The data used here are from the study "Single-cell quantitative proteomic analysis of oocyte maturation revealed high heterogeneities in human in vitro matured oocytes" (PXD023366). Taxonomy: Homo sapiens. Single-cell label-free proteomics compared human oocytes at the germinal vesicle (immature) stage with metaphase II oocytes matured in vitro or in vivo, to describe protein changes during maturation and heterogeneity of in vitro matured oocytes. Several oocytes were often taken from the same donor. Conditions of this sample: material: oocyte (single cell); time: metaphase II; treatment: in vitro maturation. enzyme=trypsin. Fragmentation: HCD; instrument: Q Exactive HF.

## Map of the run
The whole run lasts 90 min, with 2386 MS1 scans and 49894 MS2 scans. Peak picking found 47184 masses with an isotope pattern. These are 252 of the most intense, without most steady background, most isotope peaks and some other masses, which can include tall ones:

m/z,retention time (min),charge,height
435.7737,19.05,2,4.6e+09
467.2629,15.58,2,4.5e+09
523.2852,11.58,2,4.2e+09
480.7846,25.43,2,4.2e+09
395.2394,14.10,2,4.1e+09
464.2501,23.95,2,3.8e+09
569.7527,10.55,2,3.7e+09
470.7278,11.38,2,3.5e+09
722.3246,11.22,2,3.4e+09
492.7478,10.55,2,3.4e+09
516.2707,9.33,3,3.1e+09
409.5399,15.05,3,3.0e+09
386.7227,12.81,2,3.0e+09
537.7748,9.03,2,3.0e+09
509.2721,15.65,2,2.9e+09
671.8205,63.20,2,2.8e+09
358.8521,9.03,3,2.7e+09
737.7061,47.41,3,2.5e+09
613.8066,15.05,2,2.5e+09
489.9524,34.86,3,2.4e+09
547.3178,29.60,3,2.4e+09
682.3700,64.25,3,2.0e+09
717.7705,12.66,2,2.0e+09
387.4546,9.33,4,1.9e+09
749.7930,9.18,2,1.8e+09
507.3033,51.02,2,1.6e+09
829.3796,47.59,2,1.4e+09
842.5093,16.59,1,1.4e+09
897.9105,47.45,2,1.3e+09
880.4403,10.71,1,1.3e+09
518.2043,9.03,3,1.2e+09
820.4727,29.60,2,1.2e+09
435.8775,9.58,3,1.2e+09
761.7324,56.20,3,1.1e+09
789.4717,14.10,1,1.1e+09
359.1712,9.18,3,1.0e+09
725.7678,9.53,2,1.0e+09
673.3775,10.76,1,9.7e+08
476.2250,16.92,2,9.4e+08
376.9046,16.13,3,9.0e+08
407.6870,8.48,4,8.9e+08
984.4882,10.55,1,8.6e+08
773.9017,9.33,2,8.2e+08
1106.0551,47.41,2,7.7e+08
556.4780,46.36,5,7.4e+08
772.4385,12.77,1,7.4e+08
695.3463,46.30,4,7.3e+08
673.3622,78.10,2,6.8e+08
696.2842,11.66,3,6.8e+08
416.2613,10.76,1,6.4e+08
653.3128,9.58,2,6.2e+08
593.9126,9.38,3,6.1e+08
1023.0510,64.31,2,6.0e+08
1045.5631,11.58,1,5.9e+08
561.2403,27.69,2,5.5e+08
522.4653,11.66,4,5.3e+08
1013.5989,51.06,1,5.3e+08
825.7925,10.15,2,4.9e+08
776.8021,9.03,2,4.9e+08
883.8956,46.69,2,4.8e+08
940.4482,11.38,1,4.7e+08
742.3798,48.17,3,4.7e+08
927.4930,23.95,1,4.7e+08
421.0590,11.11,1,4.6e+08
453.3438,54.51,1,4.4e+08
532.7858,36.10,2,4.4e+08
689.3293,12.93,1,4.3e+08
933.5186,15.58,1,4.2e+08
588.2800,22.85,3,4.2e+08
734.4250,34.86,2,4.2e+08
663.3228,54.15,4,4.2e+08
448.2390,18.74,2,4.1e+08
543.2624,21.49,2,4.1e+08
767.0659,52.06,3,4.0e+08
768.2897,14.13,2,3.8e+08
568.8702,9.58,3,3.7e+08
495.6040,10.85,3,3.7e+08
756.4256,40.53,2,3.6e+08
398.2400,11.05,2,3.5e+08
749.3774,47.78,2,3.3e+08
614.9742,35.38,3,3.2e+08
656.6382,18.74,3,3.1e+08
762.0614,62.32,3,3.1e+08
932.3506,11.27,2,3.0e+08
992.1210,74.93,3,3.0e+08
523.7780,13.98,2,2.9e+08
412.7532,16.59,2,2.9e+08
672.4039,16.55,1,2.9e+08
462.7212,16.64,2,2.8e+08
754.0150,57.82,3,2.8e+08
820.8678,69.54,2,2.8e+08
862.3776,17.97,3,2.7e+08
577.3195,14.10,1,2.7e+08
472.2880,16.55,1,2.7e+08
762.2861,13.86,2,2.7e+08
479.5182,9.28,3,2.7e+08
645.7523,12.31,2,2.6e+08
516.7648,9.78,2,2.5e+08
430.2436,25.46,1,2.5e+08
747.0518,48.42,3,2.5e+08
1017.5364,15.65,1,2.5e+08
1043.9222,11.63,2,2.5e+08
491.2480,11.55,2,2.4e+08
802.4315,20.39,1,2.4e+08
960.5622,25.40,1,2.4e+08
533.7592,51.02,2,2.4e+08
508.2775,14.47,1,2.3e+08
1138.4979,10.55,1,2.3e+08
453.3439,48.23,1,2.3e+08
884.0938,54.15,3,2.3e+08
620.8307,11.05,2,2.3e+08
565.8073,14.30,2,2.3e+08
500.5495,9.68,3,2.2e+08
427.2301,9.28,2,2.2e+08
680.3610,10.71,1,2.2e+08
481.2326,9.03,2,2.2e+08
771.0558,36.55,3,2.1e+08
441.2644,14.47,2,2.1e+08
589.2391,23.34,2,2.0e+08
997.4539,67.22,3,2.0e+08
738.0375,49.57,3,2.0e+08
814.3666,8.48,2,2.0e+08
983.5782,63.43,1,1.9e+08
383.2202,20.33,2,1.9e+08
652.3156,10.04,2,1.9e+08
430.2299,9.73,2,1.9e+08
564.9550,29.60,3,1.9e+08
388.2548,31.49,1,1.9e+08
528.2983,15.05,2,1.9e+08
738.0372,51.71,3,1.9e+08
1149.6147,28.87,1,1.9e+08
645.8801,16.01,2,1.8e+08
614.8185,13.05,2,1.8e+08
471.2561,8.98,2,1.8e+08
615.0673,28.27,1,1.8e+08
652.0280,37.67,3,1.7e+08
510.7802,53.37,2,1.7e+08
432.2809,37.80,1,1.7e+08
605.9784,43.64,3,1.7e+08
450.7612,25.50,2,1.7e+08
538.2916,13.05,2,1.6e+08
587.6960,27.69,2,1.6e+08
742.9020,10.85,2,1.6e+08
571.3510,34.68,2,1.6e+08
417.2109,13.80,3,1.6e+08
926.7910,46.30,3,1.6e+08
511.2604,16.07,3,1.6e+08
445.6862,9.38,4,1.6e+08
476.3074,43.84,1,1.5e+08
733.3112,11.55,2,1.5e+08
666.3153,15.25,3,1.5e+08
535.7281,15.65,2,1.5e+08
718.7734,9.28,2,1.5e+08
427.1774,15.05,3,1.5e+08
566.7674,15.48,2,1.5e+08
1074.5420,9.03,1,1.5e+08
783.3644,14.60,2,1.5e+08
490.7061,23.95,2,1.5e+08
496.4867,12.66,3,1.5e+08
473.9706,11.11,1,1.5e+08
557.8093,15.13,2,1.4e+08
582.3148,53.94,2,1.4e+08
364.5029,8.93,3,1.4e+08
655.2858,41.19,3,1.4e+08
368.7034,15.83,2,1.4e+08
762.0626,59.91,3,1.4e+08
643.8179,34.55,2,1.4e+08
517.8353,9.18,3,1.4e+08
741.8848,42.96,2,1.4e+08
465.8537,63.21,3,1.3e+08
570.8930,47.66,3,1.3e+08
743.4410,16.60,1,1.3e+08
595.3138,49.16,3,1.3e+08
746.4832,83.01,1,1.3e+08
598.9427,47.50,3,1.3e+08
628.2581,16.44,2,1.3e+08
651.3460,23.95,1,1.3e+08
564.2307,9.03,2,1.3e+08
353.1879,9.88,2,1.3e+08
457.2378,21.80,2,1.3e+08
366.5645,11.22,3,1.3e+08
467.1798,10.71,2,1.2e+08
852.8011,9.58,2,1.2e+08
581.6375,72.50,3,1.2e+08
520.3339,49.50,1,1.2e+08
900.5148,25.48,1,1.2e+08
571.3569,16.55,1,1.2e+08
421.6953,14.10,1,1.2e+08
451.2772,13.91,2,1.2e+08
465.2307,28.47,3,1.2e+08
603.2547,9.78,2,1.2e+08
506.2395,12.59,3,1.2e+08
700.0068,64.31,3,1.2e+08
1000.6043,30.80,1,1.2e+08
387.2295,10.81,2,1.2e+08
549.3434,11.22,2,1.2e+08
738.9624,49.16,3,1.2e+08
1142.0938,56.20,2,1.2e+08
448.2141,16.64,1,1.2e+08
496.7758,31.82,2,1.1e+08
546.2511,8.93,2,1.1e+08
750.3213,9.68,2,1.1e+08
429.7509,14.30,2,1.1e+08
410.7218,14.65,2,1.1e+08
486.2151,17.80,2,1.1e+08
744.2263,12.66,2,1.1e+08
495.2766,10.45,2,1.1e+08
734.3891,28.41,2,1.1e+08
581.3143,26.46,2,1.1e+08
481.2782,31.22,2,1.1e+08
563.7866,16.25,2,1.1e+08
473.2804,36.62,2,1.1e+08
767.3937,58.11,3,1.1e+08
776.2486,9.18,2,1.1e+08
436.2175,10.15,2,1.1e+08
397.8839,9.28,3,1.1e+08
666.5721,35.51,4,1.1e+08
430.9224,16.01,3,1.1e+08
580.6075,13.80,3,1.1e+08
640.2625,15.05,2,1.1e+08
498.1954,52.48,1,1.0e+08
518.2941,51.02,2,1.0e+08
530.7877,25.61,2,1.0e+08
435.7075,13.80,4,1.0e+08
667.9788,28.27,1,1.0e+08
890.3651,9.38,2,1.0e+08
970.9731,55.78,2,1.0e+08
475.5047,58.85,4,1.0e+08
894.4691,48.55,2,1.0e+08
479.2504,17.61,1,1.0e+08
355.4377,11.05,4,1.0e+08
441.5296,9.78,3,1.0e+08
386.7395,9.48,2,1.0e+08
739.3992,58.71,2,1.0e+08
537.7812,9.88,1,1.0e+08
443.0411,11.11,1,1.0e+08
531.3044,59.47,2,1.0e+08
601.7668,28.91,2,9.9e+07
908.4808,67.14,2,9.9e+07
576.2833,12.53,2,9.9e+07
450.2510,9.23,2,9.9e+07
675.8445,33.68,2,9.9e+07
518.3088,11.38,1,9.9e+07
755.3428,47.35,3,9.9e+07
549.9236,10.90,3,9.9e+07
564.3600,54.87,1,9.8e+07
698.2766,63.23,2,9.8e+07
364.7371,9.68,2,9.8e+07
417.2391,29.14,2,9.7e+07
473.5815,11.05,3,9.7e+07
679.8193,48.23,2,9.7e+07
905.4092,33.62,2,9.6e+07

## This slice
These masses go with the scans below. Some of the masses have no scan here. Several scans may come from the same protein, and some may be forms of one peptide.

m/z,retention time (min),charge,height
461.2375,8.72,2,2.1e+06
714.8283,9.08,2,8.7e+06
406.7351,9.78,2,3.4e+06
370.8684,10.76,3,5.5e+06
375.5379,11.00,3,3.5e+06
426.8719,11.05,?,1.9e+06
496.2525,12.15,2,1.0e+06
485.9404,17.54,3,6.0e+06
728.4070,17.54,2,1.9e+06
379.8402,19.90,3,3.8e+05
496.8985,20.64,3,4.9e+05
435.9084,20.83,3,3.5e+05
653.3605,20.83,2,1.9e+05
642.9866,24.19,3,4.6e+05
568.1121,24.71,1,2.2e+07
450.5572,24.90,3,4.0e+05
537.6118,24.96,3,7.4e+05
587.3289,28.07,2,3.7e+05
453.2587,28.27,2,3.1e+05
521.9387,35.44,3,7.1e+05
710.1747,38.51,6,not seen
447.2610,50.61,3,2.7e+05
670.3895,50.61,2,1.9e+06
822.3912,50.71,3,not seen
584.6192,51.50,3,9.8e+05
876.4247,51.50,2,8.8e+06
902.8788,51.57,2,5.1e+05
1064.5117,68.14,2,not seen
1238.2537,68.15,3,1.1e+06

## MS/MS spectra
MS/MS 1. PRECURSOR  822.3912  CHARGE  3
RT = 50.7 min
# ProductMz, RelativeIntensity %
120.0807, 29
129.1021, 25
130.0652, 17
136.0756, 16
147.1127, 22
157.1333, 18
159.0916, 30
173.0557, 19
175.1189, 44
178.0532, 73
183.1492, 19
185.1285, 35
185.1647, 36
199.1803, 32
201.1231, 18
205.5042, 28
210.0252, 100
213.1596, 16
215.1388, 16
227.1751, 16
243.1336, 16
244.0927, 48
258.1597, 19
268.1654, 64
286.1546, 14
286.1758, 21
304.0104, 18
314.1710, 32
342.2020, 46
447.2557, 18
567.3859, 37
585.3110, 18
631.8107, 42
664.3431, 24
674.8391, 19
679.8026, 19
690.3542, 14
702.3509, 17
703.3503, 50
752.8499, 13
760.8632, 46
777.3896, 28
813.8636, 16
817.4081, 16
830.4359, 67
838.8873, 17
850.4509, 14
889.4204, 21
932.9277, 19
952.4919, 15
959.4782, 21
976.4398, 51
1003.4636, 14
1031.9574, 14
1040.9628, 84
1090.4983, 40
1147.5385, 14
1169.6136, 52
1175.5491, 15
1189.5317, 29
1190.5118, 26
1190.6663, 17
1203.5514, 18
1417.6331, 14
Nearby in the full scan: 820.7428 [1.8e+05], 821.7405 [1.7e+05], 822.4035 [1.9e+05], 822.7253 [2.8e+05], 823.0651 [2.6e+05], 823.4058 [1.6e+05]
Putative peptide: not identified

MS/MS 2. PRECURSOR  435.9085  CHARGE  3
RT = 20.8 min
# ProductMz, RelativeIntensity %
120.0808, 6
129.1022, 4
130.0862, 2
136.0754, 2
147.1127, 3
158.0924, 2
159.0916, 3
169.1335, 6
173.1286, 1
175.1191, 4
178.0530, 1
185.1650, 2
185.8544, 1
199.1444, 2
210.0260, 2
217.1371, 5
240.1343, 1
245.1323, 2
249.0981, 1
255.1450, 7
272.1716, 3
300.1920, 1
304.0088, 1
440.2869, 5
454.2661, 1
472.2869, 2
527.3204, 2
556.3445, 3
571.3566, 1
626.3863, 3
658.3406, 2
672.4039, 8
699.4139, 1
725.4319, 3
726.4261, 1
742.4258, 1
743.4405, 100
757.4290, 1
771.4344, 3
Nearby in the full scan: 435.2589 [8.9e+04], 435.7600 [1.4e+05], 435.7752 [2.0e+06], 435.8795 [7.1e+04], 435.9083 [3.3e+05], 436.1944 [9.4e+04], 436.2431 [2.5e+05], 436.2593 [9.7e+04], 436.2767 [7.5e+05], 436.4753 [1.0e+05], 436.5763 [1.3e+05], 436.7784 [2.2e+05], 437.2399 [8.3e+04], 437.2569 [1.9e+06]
Putative peptide: NALQHWPALQK (probable, 90%)
Fragment annotation:
mz,ion
147.11,y1 +K
556.34,y5
742.43,y6 +W
129.10,y1-H2O
130.09,y1-NH3
158.09,a2
159.09,Imm-W

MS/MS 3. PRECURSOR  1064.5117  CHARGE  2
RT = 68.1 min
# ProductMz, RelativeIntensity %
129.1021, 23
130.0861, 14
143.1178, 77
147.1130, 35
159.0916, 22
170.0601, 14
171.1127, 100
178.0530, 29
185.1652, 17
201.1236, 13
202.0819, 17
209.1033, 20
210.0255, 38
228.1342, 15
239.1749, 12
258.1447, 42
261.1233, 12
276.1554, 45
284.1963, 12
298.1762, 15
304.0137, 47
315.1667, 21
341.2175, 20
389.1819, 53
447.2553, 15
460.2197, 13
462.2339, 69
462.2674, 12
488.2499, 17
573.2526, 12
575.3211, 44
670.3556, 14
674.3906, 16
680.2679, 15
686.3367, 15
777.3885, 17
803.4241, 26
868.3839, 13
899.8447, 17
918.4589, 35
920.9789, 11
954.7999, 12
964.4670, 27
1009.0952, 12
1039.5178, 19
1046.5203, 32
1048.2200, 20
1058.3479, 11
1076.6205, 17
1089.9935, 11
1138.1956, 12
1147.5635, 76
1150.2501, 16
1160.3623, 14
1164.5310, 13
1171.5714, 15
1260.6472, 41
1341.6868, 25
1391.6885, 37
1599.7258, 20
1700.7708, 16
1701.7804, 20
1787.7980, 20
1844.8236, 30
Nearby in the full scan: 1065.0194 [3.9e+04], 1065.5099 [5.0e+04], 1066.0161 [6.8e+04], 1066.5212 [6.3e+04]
Putative peptide: no reliable match

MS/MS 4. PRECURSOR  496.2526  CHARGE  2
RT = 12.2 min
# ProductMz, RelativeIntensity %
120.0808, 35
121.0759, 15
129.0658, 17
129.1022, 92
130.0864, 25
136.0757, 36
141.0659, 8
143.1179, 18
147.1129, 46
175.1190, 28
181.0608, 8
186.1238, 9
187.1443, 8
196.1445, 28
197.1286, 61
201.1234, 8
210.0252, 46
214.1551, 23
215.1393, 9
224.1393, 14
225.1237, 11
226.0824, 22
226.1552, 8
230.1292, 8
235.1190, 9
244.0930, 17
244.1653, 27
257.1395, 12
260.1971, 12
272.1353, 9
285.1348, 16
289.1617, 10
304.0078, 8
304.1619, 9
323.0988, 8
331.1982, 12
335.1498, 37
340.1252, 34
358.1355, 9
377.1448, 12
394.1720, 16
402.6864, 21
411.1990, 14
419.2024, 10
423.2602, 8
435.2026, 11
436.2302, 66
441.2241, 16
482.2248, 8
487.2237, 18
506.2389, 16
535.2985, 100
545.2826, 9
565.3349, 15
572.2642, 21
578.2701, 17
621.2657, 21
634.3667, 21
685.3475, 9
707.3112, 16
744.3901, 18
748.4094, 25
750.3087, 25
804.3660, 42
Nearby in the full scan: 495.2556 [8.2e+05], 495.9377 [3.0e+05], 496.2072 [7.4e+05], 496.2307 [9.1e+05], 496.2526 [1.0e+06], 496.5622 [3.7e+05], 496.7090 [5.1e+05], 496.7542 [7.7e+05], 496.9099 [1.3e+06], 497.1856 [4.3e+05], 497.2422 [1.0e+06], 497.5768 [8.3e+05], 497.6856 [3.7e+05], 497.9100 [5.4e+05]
Putative peptide: ENNVVFNR (secure, 99%)
Fragment annotation:
mz,ion
175.12,y1 +R
289.16,y2 +N
436.23,y3 +F
535.30,y4 +V
634.37,y5 +V
748.41,y6 +N
244.09,b2 +EN
358.14,b3 +N
272.14,y2-NH3
419.20,y3-NH3
226.08,b2-H2O
340.13,b3-H2O
120.08,Imm-F
Probable second peptide in the scan: HFVGMLPEKDC(cam)R [z=3] - b2 285.13, y2 335.15, b4 441.22, b5 572.26, y4 578.27, b6 685.35, y5 707.31, y6 804.37

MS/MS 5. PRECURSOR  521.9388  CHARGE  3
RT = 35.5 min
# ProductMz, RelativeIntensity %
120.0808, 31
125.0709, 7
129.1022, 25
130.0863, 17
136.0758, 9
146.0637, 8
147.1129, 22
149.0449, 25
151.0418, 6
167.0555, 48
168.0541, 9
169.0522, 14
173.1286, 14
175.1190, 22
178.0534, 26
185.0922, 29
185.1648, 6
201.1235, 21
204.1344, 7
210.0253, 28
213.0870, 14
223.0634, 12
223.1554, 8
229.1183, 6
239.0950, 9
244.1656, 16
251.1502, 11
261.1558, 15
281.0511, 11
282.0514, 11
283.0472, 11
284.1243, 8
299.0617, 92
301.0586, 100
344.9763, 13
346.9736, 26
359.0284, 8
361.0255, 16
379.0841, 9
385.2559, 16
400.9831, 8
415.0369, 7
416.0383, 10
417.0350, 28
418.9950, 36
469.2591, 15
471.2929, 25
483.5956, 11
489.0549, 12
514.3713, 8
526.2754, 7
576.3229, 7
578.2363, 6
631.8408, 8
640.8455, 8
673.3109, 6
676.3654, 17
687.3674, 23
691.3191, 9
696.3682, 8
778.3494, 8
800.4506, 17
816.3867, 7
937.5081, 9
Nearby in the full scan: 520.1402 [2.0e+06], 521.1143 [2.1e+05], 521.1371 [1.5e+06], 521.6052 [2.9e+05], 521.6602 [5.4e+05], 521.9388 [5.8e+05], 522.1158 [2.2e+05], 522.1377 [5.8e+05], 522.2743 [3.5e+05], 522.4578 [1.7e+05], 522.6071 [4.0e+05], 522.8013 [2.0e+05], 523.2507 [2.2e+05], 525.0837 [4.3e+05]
Putative peptide: DPAETLHLSEPLGGK (secure, 99%)
Fragment annotation:
mz,ion
147.11,y1 +K
204.13,y2 +G
261.16,y3 +G
471.29,y5 +PL
687.37,y7 +SE
800.45,y8 +L
937.51,y9 +H
469.26,y9(2+)
576.32,y11(2+) +TL
640.85,y12(2+) +E
676.37,y13(2+) +A
483.60,y14(3+) +P
213.09,b2 +DP
284.12,b3 +A
129.10,y1-H2O
130.09,y1-NH3
631.84,y12-H2O(2+)
185.09,a2

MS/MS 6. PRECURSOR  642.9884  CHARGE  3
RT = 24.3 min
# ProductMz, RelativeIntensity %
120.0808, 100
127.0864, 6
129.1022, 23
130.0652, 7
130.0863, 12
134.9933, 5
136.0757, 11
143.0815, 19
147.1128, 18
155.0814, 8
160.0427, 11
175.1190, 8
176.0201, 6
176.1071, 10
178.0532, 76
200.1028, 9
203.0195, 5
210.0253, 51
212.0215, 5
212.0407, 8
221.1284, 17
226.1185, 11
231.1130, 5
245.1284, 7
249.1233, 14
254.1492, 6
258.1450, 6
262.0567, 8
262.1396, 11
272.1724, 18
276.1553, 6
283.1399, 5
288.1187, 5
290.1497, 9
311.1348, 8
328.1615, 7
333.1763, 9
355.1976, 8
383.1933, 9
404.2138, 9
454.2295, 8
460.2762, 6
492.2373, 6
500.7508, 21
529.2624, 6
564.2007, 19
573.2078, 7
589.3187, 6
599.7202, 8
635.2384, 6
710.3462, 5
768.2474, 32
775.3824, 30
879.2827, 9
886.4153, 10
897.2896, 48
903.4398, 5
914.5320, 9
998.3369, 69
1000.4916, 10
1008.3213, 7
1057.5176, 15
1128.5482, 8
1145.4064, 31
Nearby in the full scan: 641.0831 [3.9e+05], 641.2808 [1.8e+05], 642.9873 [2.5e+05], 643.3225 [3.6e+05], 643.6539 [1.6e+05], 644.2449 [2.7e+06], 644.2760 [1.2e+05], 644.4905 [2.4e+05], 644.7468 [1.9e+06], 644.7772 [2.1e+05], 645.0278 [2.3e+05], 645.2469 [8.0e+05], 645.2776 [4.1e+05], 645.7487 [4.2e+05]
Putative peptide: EGTLAQQAAGPQGEEALEK (secure, 99%)
Fragment annotation:
mz,ion
147.11,y1 +K
276.16,y2 +E
460.28,y4 +AL
589.32,y5 +E
775.38,y7 +GE
903.44,y8 +Q
1000.49,y9 +P
500.75,y9(2+)
1057.52,y10 +G
529.26,y10(2+)
1128.55,y11 +A
288.12,b3 +EGT
129.10,y1-H2O
130.09,y1-NH3
258.15,y2-H2O
886.42,y8-NH3
492.24,y9-NH3(2+)
383.19,b4-H2O
454.23,b5-H2O
710.35,b7-H2O
200.10,int(AAG)
226.12,int(AGP)
283.14,int(GPQ)
328.16,int(AQQ)

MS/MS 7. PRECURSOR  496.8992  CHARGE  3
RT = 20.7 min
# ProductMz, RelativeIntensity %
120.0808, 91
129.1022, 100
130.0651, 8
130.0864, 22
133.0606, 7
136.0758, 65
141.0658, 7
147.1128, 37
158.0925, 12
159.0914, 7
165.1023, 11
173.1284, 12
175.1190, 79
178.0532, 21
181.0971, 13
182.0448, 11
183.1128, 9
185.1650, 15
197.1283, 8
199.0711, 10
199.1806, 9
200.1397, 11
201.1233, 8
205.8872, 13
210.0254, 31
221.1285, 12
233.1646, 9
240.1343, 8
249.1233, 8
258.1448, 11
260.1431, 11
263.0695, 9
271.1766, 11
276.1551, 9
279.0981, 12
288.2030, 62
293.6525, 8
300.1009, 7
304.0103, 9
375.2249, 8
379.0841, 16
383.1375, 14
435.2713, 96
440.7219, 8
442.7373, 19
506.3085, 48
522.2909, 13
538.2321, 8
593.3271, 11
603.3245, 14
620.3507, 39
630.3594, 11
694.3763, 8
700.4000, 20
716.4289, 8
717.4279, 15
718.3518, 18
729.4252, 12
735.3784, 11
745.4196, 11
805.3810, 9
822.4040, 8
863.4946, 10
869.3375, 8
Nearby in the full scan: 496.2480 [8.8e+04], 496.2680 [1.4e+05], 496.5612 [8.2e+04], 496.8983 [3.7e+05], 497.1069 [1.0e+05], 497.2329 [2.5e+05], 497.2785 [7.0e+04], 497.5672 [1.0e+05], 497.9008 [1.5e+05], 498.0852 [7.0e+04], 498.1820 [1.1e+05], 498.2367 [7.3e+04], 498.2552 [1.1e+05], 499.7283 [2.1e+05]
Putative peptide: MKYDESDNAFIR (secure, 98%)
Fragment annotation:
mz,ion
175.12,y1 +R
288.20,y2 +I
435.27,y3 +F
506.31,y4 +A
620.35,y5 +N
735.38,y6 +D
822.40,y7 +S
260.14,b2 +MK
538.23,b4 +YD
869.34,b7 +ESD
158.09,y1-NH3
271.18,y2-NH3
603.32,y5-NH3
718.35,y6-NH3
805.38,y7-NH3
279.10,int(YD)
120.08,Imm-F
136.08,Imm-Y

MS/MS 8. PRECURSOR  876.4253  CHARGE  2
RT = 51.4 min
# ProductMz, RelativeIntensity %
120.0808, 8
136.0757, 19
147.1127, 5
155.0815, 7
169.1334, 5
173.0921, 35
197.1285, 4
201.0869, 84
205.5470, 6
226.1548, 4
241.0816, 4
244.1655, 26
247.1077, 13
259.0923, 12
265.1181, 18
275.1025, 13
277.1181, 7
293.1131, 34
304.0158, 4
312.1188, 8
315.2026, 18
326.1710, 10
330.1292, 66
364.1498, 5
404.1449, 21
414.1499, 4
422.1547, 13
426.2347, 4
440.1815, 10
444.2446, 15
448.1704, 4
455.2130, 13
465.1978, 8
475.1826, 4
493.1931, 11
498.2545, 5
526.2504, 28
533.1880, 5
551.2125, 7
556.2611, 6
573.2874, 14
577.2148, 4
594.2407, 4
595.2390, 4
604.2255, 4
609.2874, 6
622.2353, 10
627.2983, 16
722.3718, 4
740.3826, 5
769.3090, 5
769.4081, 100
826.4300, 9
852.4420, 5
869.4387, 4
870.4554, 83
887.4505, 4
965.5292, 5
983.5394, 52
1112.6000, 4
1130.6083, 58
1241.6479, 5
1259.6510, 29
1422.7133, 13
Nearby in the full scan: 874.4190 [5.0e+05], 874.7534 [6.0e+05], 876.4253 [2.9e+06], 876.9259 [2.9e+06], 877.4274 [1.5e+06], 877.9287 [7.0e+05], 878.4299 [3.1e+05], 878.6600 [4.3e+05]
Putative peptide: AEEYEFLTPVEEAPK (secure, 99%)
Fragment annotation:
mz,ion
147.11,y1 +K
244.17,y2 +P
315.20,y3 +A
444.24,y4 +E
573.29,y5 +E
769.41,y7 +PV
870.46,y8 +T
983.54,y9 +L
1130.61,y10 +F
1259.65,y11 +E
1422.71,y12 +Y
201.09,b2 +AE
330.13,b3 +E
493.19,b4 +Y
622.24,b5 +E
769.31,b6 +F
226.15,y2-H2O
426.23,y4-H2O
556.26,y5-NH3
852.44,y8-H2O
965.53,y9-H2O
1112.60,y10-H2O
1241.65,y11-H2O
312.12,b3-H2O
475.18,b4-H2O
604.23,b5-H2O
173.09,a2
465.20,a4
594.24,a5
169.13,int(PV-CO)
197.13,int(PV)
241.08,int(EE-H2O)
259.09,int(EE)
265.12,int(EY-CO)
275.10,int(EY-H2O)
277.12,int(EF)
293.11,int(EY)
326.17,int(PVE)
404.14,int(EEY-H2O)
422.15,int(EEY)
440.18,int(YEF)
455.21,int(PVEE)
526.25,int(PVEEA)
120.08,Imm-F
136.08,Imm-Y

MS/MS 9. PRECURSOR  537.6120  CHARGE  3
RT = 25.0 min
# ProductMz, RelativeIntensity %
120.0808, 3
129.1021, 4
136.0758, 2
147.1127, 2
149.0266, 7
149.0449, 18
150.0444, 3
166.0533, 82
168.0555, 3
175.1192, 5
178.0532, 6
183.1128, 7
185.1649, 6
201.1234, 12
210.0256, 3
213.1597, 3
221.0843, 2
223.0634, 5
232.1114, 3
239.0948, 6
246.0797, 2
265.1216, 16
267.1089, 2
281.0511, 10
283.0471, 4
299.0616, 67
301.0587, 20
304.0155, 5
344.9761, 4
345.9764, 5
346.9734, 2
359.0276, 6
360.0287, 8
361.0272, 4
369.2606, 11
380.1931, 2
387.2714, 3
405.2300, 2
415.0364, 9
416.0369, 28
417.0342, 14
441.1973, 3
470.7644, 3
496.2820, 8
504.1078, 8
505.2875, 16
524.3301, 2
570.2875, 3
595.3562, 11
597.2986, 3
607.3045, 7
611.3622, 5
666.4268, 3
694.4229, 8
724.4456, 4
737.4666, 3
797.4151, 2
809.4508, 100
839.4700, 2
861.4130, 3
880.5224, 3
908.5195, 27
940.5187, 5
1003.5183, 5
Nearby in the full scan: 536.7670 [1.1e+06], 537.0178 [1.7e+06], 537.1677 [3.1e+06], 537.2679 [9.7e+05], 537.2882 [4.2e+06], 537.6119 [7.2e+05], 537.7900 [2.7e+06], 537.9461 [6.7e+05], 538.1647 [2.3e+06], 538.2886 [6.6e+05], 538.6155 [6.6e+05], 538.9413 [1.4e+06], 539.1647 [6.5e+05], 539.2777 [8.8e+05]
Putative peptide: EVLEHPWITANSSK (outside chance, 35%); alternatively something unlisted (favoured, 65%)
Fragment annotation:
mz,ion
147.11,y1 +K
607.30,y6
1003.52,y9 +PWI
129.10,y1-H2O
201.12,a2

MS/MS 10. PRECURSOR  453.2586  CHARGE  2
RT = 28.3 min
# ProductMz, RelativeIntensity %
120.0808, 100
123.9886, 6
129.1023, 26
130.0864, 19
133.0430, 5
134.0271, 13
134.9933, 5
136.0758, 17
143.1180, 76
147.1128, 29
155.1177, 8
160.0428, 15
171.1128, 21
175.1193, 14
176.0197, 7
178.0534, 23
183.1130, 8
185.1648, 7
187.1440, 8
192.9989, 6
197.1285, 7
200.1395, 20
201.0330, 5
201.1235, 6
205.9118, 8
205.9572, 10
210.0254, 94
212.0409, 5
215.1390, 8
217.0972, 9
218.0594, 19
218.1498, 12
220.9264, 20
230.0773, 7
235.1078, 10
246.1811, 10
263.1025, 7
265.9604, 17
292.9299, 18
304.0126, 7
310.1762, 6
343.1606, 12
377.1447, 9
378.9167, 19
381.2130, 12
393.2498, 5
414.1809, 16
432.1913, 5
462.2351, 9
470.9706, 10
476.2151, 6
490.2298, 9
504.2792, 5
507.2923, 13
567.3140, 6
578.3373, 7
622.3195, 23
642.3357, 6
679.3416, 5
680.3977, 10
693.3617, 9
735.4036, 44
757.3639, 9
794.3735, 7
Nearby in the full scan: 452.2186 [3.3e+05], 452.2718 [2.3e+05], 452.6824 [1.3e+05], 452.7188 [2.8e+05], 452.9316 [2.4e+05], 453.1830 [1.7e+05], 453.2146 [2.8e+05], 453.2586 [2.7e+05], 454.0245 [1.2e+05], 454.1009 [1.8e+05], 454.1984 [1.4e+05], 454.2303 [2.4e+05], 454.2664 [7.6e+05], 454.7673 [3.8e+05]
Putative peptide: AVIDNFVK (secure, 99%)
Fragment annotation:
mz,ion
147.11,y1 +K
246.18,y2 +V
393.25,y3 +F
507.29,y4 +N
622.32,y5 +D
735.40,y6 +I
171.11,b2 +AV
129.10,y1-H2O
130.09,y1-NH3
381.21,b4-H2O
143.12,a2
343.16,int(IDN)
377.14,int(DNF)
476.22,int(DNFV)
490.23,int(IDNF)
120.08,Imm-F

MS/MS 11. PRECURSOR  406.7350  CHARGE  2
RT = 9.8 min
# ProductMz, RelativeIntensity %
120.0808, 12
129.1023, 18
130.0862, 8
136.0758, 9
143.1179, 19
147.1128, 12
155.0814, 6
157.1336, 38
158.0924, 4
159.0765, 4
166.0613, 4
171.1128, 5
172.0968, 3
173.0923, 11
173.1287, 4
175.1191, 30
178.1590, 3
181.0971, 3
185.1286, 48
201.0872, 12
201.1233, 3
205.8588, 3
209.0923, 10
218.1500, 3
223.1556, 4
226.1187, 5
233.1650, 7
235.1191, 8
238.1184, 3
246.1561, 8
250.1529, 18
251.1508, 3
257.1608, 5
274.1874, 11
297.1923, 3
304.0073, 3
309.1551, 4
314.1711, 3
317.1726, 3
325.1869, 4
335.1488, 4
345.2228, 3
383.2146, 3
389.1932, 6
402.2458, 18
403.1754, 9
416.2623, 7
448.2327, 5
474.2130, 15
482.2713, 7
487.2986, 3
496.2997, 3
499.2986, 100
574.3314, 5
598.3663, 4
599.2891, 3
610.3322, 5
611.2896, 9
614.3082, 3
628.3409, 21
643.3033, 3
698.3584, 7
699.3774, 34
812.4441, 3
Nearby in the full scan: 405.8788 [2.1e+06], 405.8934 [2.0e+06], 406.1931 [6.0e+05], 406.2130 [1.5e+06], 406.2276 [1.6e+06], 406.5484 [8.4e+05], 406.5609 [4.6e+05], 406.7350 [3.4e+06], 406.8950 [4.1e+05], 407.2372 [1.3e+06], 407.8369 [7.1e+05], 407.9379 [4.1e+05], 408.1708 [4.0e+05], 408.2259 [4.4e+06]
Putative peptide: IAEPGAVR (secure, 99%)
Fragment annotation:
mz,ion
175.12,y1 +R
274.19,y2 +V
345.22,y3 +A
402.25,y4 +G
499.30,y5 +P
250.15,y5(2+)
628.34,y6 +E
699.38,y7 +A
185.13,b2 +IA
314.17,b3 +E
158.09,y1-NH3
257.16,y2-NH3
482.27,y5-NH3
610.33,y6-H2O
157.13,a2
143.12,int(AV-CO)
155.08,int(PG)
171.11,int(AV)
173.09,int(AE-CO)
201.09,int(AE)
226.12,int(PGA)
325.19,int(PGAV)

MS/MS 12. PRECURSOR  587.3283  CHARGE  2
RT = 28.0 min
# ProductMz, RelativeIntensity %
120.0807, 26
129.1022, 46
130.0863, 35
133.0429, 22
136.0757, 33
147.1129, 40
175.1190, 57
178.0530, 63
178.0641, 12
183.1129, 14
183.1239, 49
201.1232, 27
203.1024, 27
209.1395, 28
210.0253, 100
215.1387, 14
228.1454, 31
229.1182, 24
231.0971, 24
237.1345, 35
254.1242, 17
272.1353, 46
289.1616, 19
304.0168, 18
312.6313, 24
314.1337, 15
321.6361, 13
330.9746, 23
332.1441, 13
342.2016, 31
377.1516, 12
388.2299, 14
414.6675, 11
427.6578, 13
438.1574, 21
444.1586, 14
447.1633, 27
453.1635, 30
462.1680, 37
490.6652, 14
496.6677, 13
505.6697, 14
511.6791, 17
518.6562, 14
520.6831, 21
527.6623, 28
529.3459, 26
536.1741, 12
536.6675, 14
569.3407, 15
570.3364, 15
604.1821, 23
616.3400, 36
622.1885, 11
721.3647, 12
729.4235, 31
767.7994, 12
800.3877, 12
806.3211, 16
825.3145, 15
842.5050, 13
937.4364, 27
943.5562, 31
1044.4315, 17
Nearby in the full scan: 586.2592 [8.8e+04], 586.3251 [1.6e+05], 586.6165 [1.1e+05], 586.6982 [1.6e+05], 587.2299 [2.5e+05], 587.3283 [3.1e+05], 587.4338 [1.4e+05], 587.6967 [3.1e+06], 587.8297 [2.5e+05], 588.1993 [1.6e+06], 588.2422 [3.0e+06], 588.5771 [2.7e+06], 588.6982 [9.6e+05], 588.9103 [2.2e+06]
Putative peptide: TETLLLQAER (secure, 99%)
Fragment annotation:
mz,ion
175.12,y1 +R
616.34,y5
729.42,y6 +L
842.51,y7 +L
943.56,y8 +T
231.10,b2 +TE
332.14,b3 +T
314.13,b3-H2O
203.10,a2

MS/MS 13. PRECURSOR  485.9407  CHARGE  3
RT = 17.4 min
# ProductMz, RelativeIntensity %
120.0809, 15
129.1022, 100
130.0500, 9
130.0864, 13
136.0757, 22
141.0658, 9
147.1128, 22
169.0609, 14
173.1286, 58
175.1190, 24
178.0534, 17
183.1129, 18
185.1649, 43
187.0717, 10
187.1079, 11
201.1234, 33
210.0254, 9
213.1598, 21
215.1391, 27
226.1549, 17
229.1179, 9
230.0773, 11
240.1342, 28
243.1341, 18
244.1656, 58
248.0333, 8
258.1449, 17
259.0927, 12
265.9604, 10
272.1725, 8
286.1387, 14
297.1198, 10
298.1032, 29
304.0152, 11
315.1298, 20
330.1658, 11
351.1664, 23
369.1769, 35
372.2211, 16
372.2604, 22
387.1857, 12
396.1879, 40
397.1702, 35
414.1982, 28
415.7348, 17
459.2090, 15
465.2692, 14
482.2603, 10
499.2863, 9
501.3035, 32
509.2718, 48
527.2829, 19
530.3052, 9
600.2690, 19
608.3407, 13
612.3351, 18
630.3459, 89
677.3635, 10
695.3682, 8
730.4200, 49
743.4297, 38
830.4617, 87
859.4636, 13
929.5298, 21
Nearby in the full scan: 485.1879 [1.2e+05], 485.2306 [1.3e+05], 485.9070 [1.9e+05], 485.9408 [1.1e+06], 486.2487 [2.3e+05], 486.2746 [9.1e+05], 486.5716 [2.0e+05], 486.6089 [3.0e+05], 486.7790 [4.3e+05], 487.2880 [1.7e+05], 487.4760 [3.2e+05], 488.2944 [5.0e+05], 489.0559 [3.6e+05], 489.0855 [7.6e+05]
Putative peptide: QGEVIVSIEEKPK (secure, 99%)
Fragment annotation:
mz,ion
147.11,y1 +K
244.17,y2 +P
372.26,y3 +K
501.30,y4 +E
630.35,y5 +E
743.43,y6 +I
372.22,y6(2+)
830.46,y7 +S
415.73,y7(2+)
929.53,y8 +V
465.27,y8(2+)
315.13,b3 +QGE
414.20,b4 +V
527.28,b5 +I
129.10,y1-H2O
130.09,y1-NH3
226.15,y2-H2O
612.34,y5-H2O
169.06,b2-NH3
297.12,b3-H2O
298.10,b3-NH3
396.19,b4-H2O
397.17,b4-NH3
509.27,b5-H2O
608.34,b6-H2O
695.37,b7-H2O
499.29,a5
173.13,int(SI-CO)
183.11,int(SI-H2O)
185.16,int(VI-CO)
187.07,int(GE)
187.11,int(VS)
201.12,int(SI)
213.16,int(VI)
215.14,int(IE-CO)
229.12,int(EV)
240.13,int(EK-H2O)
243.13,int(IE)
258.14,int(EK)
259.09,int(EE)
286.14,int(GEV)
330.17,int(SIE)
369.18,int(EEK-H2O)
387.19,int(EEK)
459.21,int(SIEE)

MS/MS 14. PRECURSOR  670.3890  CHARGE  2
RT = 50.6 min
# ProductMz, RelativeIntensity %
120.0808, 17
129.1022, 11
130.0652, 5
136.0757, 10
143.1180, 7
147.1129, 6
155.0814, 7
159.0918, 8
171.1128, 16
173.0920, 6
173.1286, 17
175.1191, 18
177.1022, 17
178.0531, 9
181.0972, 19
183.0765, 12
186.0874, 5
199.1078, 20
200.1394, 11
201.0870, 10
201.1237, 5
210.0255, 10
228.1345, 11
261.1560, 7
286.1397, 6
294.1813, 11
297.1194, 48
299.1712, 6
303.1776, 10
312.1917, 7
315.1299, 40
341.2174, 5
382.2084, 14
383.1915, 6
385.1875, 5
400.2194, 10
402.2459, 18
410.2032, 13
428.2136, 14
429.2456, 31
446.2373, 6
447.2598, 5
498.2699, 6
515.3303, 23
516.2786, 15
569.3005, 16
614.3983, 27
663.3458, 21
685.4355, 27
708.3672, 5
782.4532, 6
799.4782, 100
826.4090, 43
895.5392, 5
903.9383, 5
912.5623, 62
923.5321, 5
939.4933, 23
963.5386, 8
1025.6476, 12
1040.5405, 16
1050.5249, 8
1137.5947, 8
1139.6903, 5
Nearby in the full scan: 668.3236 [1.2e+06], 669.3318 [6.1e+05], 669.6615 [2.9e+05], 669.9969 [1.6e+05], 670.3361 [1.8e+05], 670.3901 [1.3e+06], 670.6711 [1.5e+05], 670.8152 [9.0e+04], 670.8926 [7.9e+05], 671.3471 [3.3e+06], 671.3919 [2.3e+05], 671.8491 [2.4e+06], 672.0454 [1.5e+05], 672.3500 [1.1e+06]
Putative peptide: EANLLNAVIVQR (secure, 99%)
Fragment annotation:
mz,ion
175.12,y1 +R
303.18,y2 +Q
402.25,y3 +V
515.33,y4 +I
614.40,y5 +V
685.44,y6 +A
799.48,y7 +N
912.56,y8 +L
1025.65,y9 +L
1139.69,y10 +N
201.09,b2 +EA
315.13,b3 +N
428.21,b4 +L
782.45,y7-NH3
895.54,y8-NH3
183.08,b2-H2O
297.12,b3-H2O
410.20,b4-H2O
708.37,b7-H2O
173.09,a2
400.22,a4
143.12,int(AV-CO)
171.11,int(AV)
186.09,int(AN)
200.14,int(NL-CO)
228.13,int(NL)
299.17,int(ANL)
341.22,int(NLL)
Probable second peptide in the scan: GFPTIYFSPANK [z=2] - y1 147.11, y2 261.16, y4 429.25, b5 516.28, y6 663.35, b7 826.41, y8 939.49, y9 1040.54, y10 1137.59

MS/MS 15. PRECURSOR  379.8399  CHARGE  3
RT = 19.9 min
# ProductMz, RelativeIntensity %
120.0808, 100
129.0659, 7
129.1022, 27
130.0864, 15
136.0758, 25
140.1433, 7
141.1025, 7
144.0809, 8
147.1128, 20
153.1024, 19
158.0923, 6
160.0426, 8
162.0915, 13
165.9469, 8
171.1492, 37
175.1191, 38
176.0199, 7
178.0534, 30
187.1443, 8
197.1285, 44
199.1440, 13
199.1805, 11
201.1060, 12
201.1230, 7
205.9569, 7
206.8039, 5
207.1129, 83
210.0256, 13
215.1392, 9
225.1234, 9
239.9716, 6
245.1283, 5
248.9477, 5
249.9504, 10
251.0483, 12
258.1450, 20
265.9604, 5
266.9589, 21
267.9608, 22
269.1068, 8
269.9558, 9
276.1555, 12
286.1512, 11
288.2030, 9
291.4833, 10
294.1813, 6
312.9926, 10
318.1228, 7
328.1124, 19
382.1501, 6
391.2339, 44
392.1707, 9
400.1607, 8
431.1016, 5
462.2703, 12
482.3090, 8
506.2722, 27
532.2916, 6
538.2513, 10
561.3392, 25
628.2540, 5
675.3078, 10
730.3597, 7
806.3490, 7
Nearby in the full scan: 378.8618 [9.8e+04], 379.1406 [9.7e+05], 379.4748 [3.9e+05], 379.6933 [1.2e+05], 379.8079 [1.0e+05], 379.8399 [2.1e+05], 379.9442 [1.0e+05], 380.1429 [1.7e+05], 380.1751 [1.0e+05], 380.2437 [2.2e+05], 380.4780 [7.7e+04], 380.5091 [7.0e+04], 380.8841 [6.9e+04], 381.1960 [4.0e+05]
Putative peptide: SFPMHFDEK (secure, 99%)
Fragment annotation:
mz,ion
147.11,y1 +K
276.16,y2 +E
538.25,y4 +FD
675.31,y5 +H
806.35,y6 +M
129.10,y1-H2O
130.09,y1-NH3
258.15,y2-H2O
207.11,a2
400.16,int(HFD)
628.25,int(PMHFD)
120.08,Imm-F

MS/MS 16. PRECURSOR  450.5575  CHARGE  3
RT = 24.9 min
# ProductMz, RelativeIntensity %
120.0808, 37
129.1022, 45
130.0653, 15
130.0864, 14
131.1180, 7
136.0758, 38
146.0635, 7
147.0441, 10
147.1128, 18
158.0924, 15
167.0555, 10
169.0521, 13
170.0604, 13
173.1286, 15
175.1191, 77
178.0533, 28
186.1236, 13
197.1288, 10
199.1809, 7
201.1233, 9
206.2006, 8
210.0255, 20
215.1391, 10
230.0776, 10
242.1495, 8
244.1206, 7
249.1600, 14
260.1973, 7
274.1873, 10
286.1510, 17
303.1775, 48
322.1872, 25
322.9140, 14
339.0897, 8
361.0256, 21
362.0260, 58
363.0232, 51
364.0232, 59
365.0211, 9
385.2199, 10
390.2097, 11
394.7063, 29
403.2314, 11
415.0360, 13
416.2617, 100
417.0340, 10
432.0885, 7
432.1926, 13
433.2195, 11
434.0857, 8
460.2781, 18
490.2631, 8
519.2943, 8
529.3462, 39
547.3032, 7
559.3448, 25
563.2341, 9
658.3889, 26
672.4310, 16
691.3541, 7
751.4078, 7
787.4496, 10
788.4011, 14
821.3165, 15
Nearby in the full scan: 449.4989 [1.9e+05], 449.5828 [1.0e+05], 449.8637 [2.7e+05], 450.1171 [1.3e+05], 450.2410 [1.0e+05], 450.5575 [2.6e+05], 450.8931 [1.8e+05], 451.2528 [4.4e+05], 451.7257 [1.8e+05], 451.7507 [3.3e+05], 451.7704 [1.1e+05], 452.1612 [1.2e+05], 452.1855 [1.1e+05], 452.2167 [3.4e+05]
Putative peptide: GKMDMEEIIQR (secure, 99%)
Fragment annotation:
mz,ion
175.12,y1 +R
303.18,y2 +Q
416.26,y3 +I
529.35,y4 +I
658.39,y5 +E
186.12,b2 +GK
432.19,b4 +MD
563.23,b5 +M
821.32,b7 +EE
158.09,y1-NH3
286.15,y2-NH3

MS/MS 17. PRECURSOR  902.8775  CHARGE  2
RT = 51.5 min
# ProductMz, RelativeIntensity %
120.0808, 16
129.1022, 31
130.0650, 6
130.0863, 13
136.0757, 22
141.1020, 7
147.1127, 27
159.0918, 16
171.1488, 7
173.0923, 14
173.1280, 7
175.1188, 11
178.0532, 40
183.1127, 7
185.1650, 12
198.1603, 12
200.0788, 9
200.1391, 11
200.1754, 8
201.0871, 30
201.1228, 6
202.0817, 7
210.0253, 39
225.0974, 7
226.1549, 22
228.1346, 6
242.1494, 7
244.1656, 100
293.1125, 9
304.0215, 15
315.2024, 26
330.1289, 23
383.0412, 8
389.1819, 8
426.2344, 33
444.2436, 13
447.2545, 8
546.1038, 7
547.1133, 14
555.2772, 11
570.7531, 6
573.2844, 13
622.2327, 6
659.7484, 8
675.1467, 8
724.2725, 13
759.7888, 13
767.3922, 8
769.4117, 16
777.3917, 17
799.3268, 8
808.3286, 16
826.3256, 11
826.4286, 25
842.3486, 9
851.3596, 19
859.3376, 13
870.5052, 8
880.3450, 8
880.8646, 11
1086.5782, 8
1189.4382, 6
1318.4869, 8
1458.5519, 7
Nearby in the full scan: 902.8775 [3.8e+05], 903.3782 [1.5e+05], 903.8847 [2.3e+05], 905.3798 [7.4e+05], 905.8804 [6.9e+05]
Compared with scan 8, the neutral mass is about 52.90 Da heavier. The peaks in common include scan 8's b2, y1, y2, y3, y4, y5 and y7. Shifted by that mass: that scan's b3 to 383.04, b4 to 546.10, b5 to 675.15.
Putative peptide: AEEYEFLTPVEEAPK with an iron(III) ion in place of three protons (+52.911 Da) (unlocalised) (probable, 90%)
Fragment annotation:
mz,ion
147.11,y1 +K
244.17,y2 +P
315.20,y3 +A
444.24,y4 +E
573.28,y5 +E
769.41,y7 +PV
201.09,b2 +AE
383.04,b3 +E(fe)
546.10,b4 +Y
675.15,b5 +E
129.10,y1-H2O
130.09,y1-NH3
226.15,y2-H2O
426.23,y4-H2O
555.28,y5-H2O
173.09,a2
330.13,int(EEA)
120.08,Imm-F
136.08,Imm-Y

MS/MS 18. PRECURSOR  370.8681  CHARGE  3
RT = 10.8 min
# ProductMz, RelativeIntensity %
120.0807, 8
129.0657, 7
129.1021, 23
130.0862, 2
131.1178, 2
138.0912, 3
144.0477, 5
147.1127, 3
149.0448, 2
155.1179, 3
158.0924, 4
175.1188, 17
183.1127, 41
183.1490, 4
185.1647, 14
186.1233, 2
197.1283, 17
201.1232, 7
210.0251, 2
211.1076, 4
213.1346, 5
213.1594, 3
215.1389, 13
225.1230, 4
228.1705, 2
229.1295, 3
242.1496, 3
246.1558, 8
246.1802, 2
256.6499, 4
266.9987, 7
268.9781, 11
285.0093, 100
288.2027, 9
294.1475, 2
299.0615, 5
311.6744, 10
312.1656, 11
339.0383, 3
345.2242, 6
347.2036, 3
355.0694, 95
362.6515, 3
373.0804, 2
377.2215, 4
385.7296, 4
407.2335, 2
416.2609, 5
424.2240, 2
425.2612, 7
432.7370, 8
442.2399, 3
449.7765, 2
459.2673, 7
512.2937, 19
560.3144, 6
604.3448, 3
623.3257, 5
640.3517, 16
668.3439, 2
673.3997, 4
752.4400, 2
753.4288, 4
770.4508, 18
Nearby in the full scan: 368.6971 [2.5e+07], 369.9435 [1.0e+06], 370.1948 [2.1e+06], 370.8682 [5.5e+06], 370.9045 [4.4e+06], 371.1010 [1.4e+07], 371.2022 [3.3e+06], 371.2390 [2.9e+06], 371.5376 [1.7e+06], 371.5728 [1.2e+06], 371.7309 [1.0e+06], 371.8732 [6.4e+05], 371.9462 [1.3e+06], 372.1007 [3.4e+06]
Putative peptide: EVEIQSHLR (secure, 99%)
Fragment annotation:
mz,ion
175.12,y1 +R
288.20,y2 +L
425.26,y3 +H
213.13,y3(2+)
512.29,y4 +S
256.65,y4(2+)
640.35,y5 +Q
753.43,y6 +I
377.22,y6(2+)
158.09,y1-NH3
623.33,y5-NH3
311.67,y5-H2O(2+)
312.17,y5-NH3(2+)
432.74,y7-H2O(2+)
211.11,b2-H2O
201.12,a2

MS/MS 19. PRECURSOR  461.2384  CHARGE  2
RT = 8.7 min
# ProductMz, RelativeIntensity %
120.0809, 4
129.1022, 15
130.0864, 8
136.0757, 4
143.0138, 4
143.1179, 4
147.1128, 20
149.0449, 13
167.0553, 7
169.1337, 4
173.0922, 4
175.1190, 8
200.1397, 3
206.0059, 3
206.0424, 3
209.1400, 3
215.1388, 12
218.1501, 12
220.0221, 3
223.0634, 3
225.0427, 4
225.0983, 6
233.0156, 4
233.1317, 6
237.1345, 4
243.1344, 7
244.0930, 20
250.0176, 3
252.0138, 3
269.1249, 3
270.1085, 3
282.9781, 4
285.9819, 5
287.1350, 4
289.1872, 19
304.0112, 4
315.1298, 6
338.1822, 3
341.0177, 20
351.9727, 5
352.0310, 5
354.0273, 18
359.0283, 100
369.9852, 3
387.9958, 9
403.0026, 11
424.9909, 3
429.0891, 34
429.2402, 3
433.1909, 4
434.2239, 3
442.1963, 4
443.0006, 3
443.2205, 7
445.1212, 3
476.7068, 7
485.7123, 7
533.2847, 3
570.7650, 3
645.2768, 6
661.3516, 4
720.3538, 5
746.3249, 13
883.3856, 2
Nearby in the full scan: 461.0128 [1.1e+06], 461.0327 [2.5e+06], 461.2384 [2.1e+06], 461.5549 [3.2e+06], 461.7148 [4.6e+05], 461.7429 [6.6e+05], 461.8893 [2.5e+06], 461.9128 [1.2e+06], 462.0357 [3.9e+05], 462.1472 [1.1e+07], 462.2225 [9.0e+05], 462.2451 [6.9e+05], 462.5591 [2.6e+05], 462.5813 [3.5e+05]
Putative peptide: M(ox)LVQTEGK (uncertain, 45%); alternatively something unlisted (uncertain, 55%)
Fragment annotation:
mz,ion
147.11,y1 +K
434.22,y4 +TEG
661.35,y6 +VQ
129.10,y1-H2O
130.09,y1-NH3
233.13,a2
429.24,precursor-CH4SO(2+)

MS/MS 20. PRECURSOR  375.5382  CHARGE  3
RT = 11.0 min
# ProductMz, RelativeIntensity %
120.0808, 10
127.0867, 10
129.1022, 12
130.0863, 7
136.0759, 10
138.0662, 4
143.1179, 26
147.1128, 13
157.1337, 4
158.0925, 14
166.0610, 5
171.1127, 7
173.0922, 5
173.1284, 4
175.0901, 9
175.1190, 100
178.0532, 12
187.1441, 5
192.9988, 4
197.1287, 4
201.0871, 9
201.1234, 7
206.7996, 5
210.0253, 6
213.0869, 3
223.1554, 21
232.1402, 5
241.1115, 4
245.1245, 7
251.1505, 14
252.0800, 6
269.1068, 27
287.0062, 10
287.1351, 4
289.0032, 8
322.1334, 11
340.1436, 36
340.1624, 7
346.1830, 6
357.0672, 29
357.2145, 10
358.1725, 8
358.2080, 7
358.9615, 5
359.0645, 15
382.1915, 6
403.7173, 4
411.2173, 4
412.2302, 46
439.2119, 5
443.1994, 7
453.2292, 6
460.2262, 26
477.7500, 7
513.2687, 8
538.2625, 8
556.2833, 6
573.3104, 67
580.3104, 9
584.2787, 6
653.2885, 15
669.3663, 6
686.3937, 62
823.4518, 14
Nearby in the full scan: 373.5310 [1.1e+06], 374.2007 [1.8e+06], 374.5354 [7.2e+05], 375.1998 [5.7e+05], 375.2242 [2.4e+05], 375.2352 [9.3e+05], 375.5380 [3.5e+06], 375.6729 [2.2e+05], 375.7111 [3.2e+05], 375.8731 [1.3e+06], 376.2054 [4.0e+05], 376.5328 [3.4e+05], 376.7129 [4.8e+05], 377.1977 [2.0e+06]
Putative peptide: VAMHILNNGR (secure, 99%)
Fragment annotation:
mz,ion
175.12,y1 +R
232.14,y2 +G
346.18,y3 +N
460.23,y4 +N
573.31,y5 +L
686.39,y6 +I
823.45,y7 +H
412.23,y7(2+)
477.75,y8(2+) +M
513.27,y9(2+) +A
171.11,b2 +VA
439.21,b4 +MH
158.09,y1-NH3
443.20,y4-NH3
556.28,y5-NH3
669.37,y6-NH3
403.72,y7-NH3(2+)
143.12,a2
411.22,a4
223.16,int(HI-CO)
241.11,int(MH-CO)
251.15,int(HI)
269.11,int(MH)
340.14,int(AMH)
382.19,int(MHI)
453.23,int(AMHI)

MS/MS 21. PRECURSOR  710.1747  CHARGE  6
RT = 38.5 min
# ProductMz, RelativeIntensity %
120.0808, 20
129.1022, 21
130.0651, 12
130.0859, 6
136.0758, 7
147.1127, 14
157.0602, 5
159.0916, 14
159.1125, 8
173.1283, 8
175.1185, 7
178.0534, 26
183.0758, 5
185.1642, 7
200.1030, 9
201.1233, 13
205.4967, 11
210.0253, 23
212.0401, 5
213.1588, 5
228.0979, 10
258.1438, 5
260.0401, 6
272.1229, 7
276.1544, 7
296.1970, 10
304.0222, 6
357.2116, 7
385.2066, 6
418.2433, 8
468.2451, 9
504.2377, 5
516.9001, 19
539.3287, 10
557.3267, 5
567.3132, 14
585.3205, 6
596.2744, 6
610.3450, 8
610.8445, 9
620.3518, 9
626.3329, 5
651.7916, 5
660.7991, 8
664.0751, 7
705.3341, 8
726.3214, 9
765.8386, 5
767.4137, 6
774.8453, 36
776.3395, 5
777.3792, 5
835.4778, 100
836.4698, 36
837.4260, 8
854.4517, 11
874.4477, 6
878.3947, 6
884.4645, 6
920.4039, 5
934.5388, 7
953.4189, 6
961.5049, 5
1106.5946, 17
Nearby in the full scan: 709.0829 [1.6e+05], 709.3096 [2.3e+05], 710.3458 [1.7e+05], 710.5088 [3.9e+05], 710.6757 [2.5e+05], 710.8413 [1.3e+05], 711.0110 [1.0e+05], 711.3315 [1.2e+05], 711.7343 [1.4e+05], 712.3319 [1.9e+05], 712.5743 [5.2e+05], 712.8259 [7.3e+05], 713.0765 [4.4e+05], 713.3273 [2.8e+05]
Putative peptide: VNVHGIFSVSSASLVEVHKSEENEEPMETDQNAKEEEK (probable, 90%)
Fragment annotation:
mz,ion
147.11,y1 +K
276.15,y2 +E
596.27,y10(2+)
660.80,y11(2+) +E
726.32,y12(2+) +M
774.85,y13(2+) +P
516.90,y13(3+)
920.40,y23(3+)
953.42,y24(3+) +V
620.35,b6
767.41,b7 +F
854.45,b8 +S
129.10,y1-H2O
130.09,y1-NH3
258.14,y2-H2O
651.79,y11-H2O(2+)
765.84,y13-H2O(2+)
837.43,b8-NH3
120.08,Imm-F

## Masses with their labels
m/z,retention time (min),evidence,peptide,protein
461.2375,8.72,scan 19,M(ox)LVQTEGK (only a guess),"ASMTL, if the peptide is right"
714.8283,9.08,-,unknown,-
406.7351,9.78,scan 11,IAEPGAVR,MAP7D2
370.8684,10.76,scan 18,EVEIQSHLR,AURKA
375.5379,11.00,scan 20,VAMHILNNGR,ACADVL
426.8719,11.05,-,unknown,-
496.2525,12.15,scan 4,ENNVVFNR,TIMM44
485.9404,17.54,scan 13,QGEVIVSIEEKPK,NASP
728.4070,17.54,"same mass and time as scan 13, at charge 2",QGEVIVSIEEKPK,NASP
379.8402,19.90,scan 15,SFPMHFDEK,ERO1B
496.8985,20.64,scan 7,MKYDESDNAFIR,TIMM44
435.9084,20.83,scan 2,NALQHWPALQK,JMJD7 (or a close relative)
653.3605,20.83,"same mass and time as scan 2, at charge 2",NALQHWPALQK,JMJD7 (or a close relative)
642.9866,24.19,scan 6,EGTLAQQAAGPQGEEALEK,MAP7D2
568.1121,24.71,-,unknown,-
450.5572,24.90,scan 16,GKMDMEEIIQR,PAIP1
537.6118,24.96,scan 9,EVLEHPWITANSSK (only a guess),"AURKA, if the peptide is right"
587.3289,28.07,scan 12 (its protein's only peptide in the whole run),TETLLLQAER,NICOL1 (rests on one peptide)
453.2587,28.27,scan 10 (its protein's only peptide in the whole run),AVIDNFVK,DDX43 (rests on one peptide)
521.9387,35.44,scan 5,DPAETLHLSEPLGGK,NIT1
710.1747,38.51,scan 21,VNVHGIFSVSSASLVEVHKSEENEEPMETDQNAKEEEK,HSPA4
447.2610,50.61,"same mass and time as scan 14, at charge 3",EANLLNAVIVQR,NSFL1C
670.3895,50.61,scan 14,EANLLNAVIVQR,NSFL1C
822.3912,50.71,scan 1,unknown,-
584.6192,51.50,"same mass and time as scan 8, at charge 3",AEEYEFLTPVEEAPK,ARHGDIA
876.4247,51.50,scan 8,AEEYEFLTPVEEAPK,ARHGDIA
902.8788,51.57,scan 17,AEEYEFLTPVEEAPK with an iron(III) ion in place of three protons (+52.911 Da); the site is not settled,ARHGDIA
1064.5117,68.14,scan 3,unknown,-
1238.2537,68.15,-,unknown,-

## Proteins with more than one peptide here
- Scans 4 and 7: 2 peptides of Mitochondrial import inner membrane translocase subunit TIM44 (TIMM44, O43615). These scans cover residues 250-257 and 263-274 of its 452 residues.
- Scans 6 and 11: 2 peptides of MAP7 domain-containing protein 2 (MAP7D2, Q96T17). These scans cover residues 27-34 and 344-362 of its 732 residues.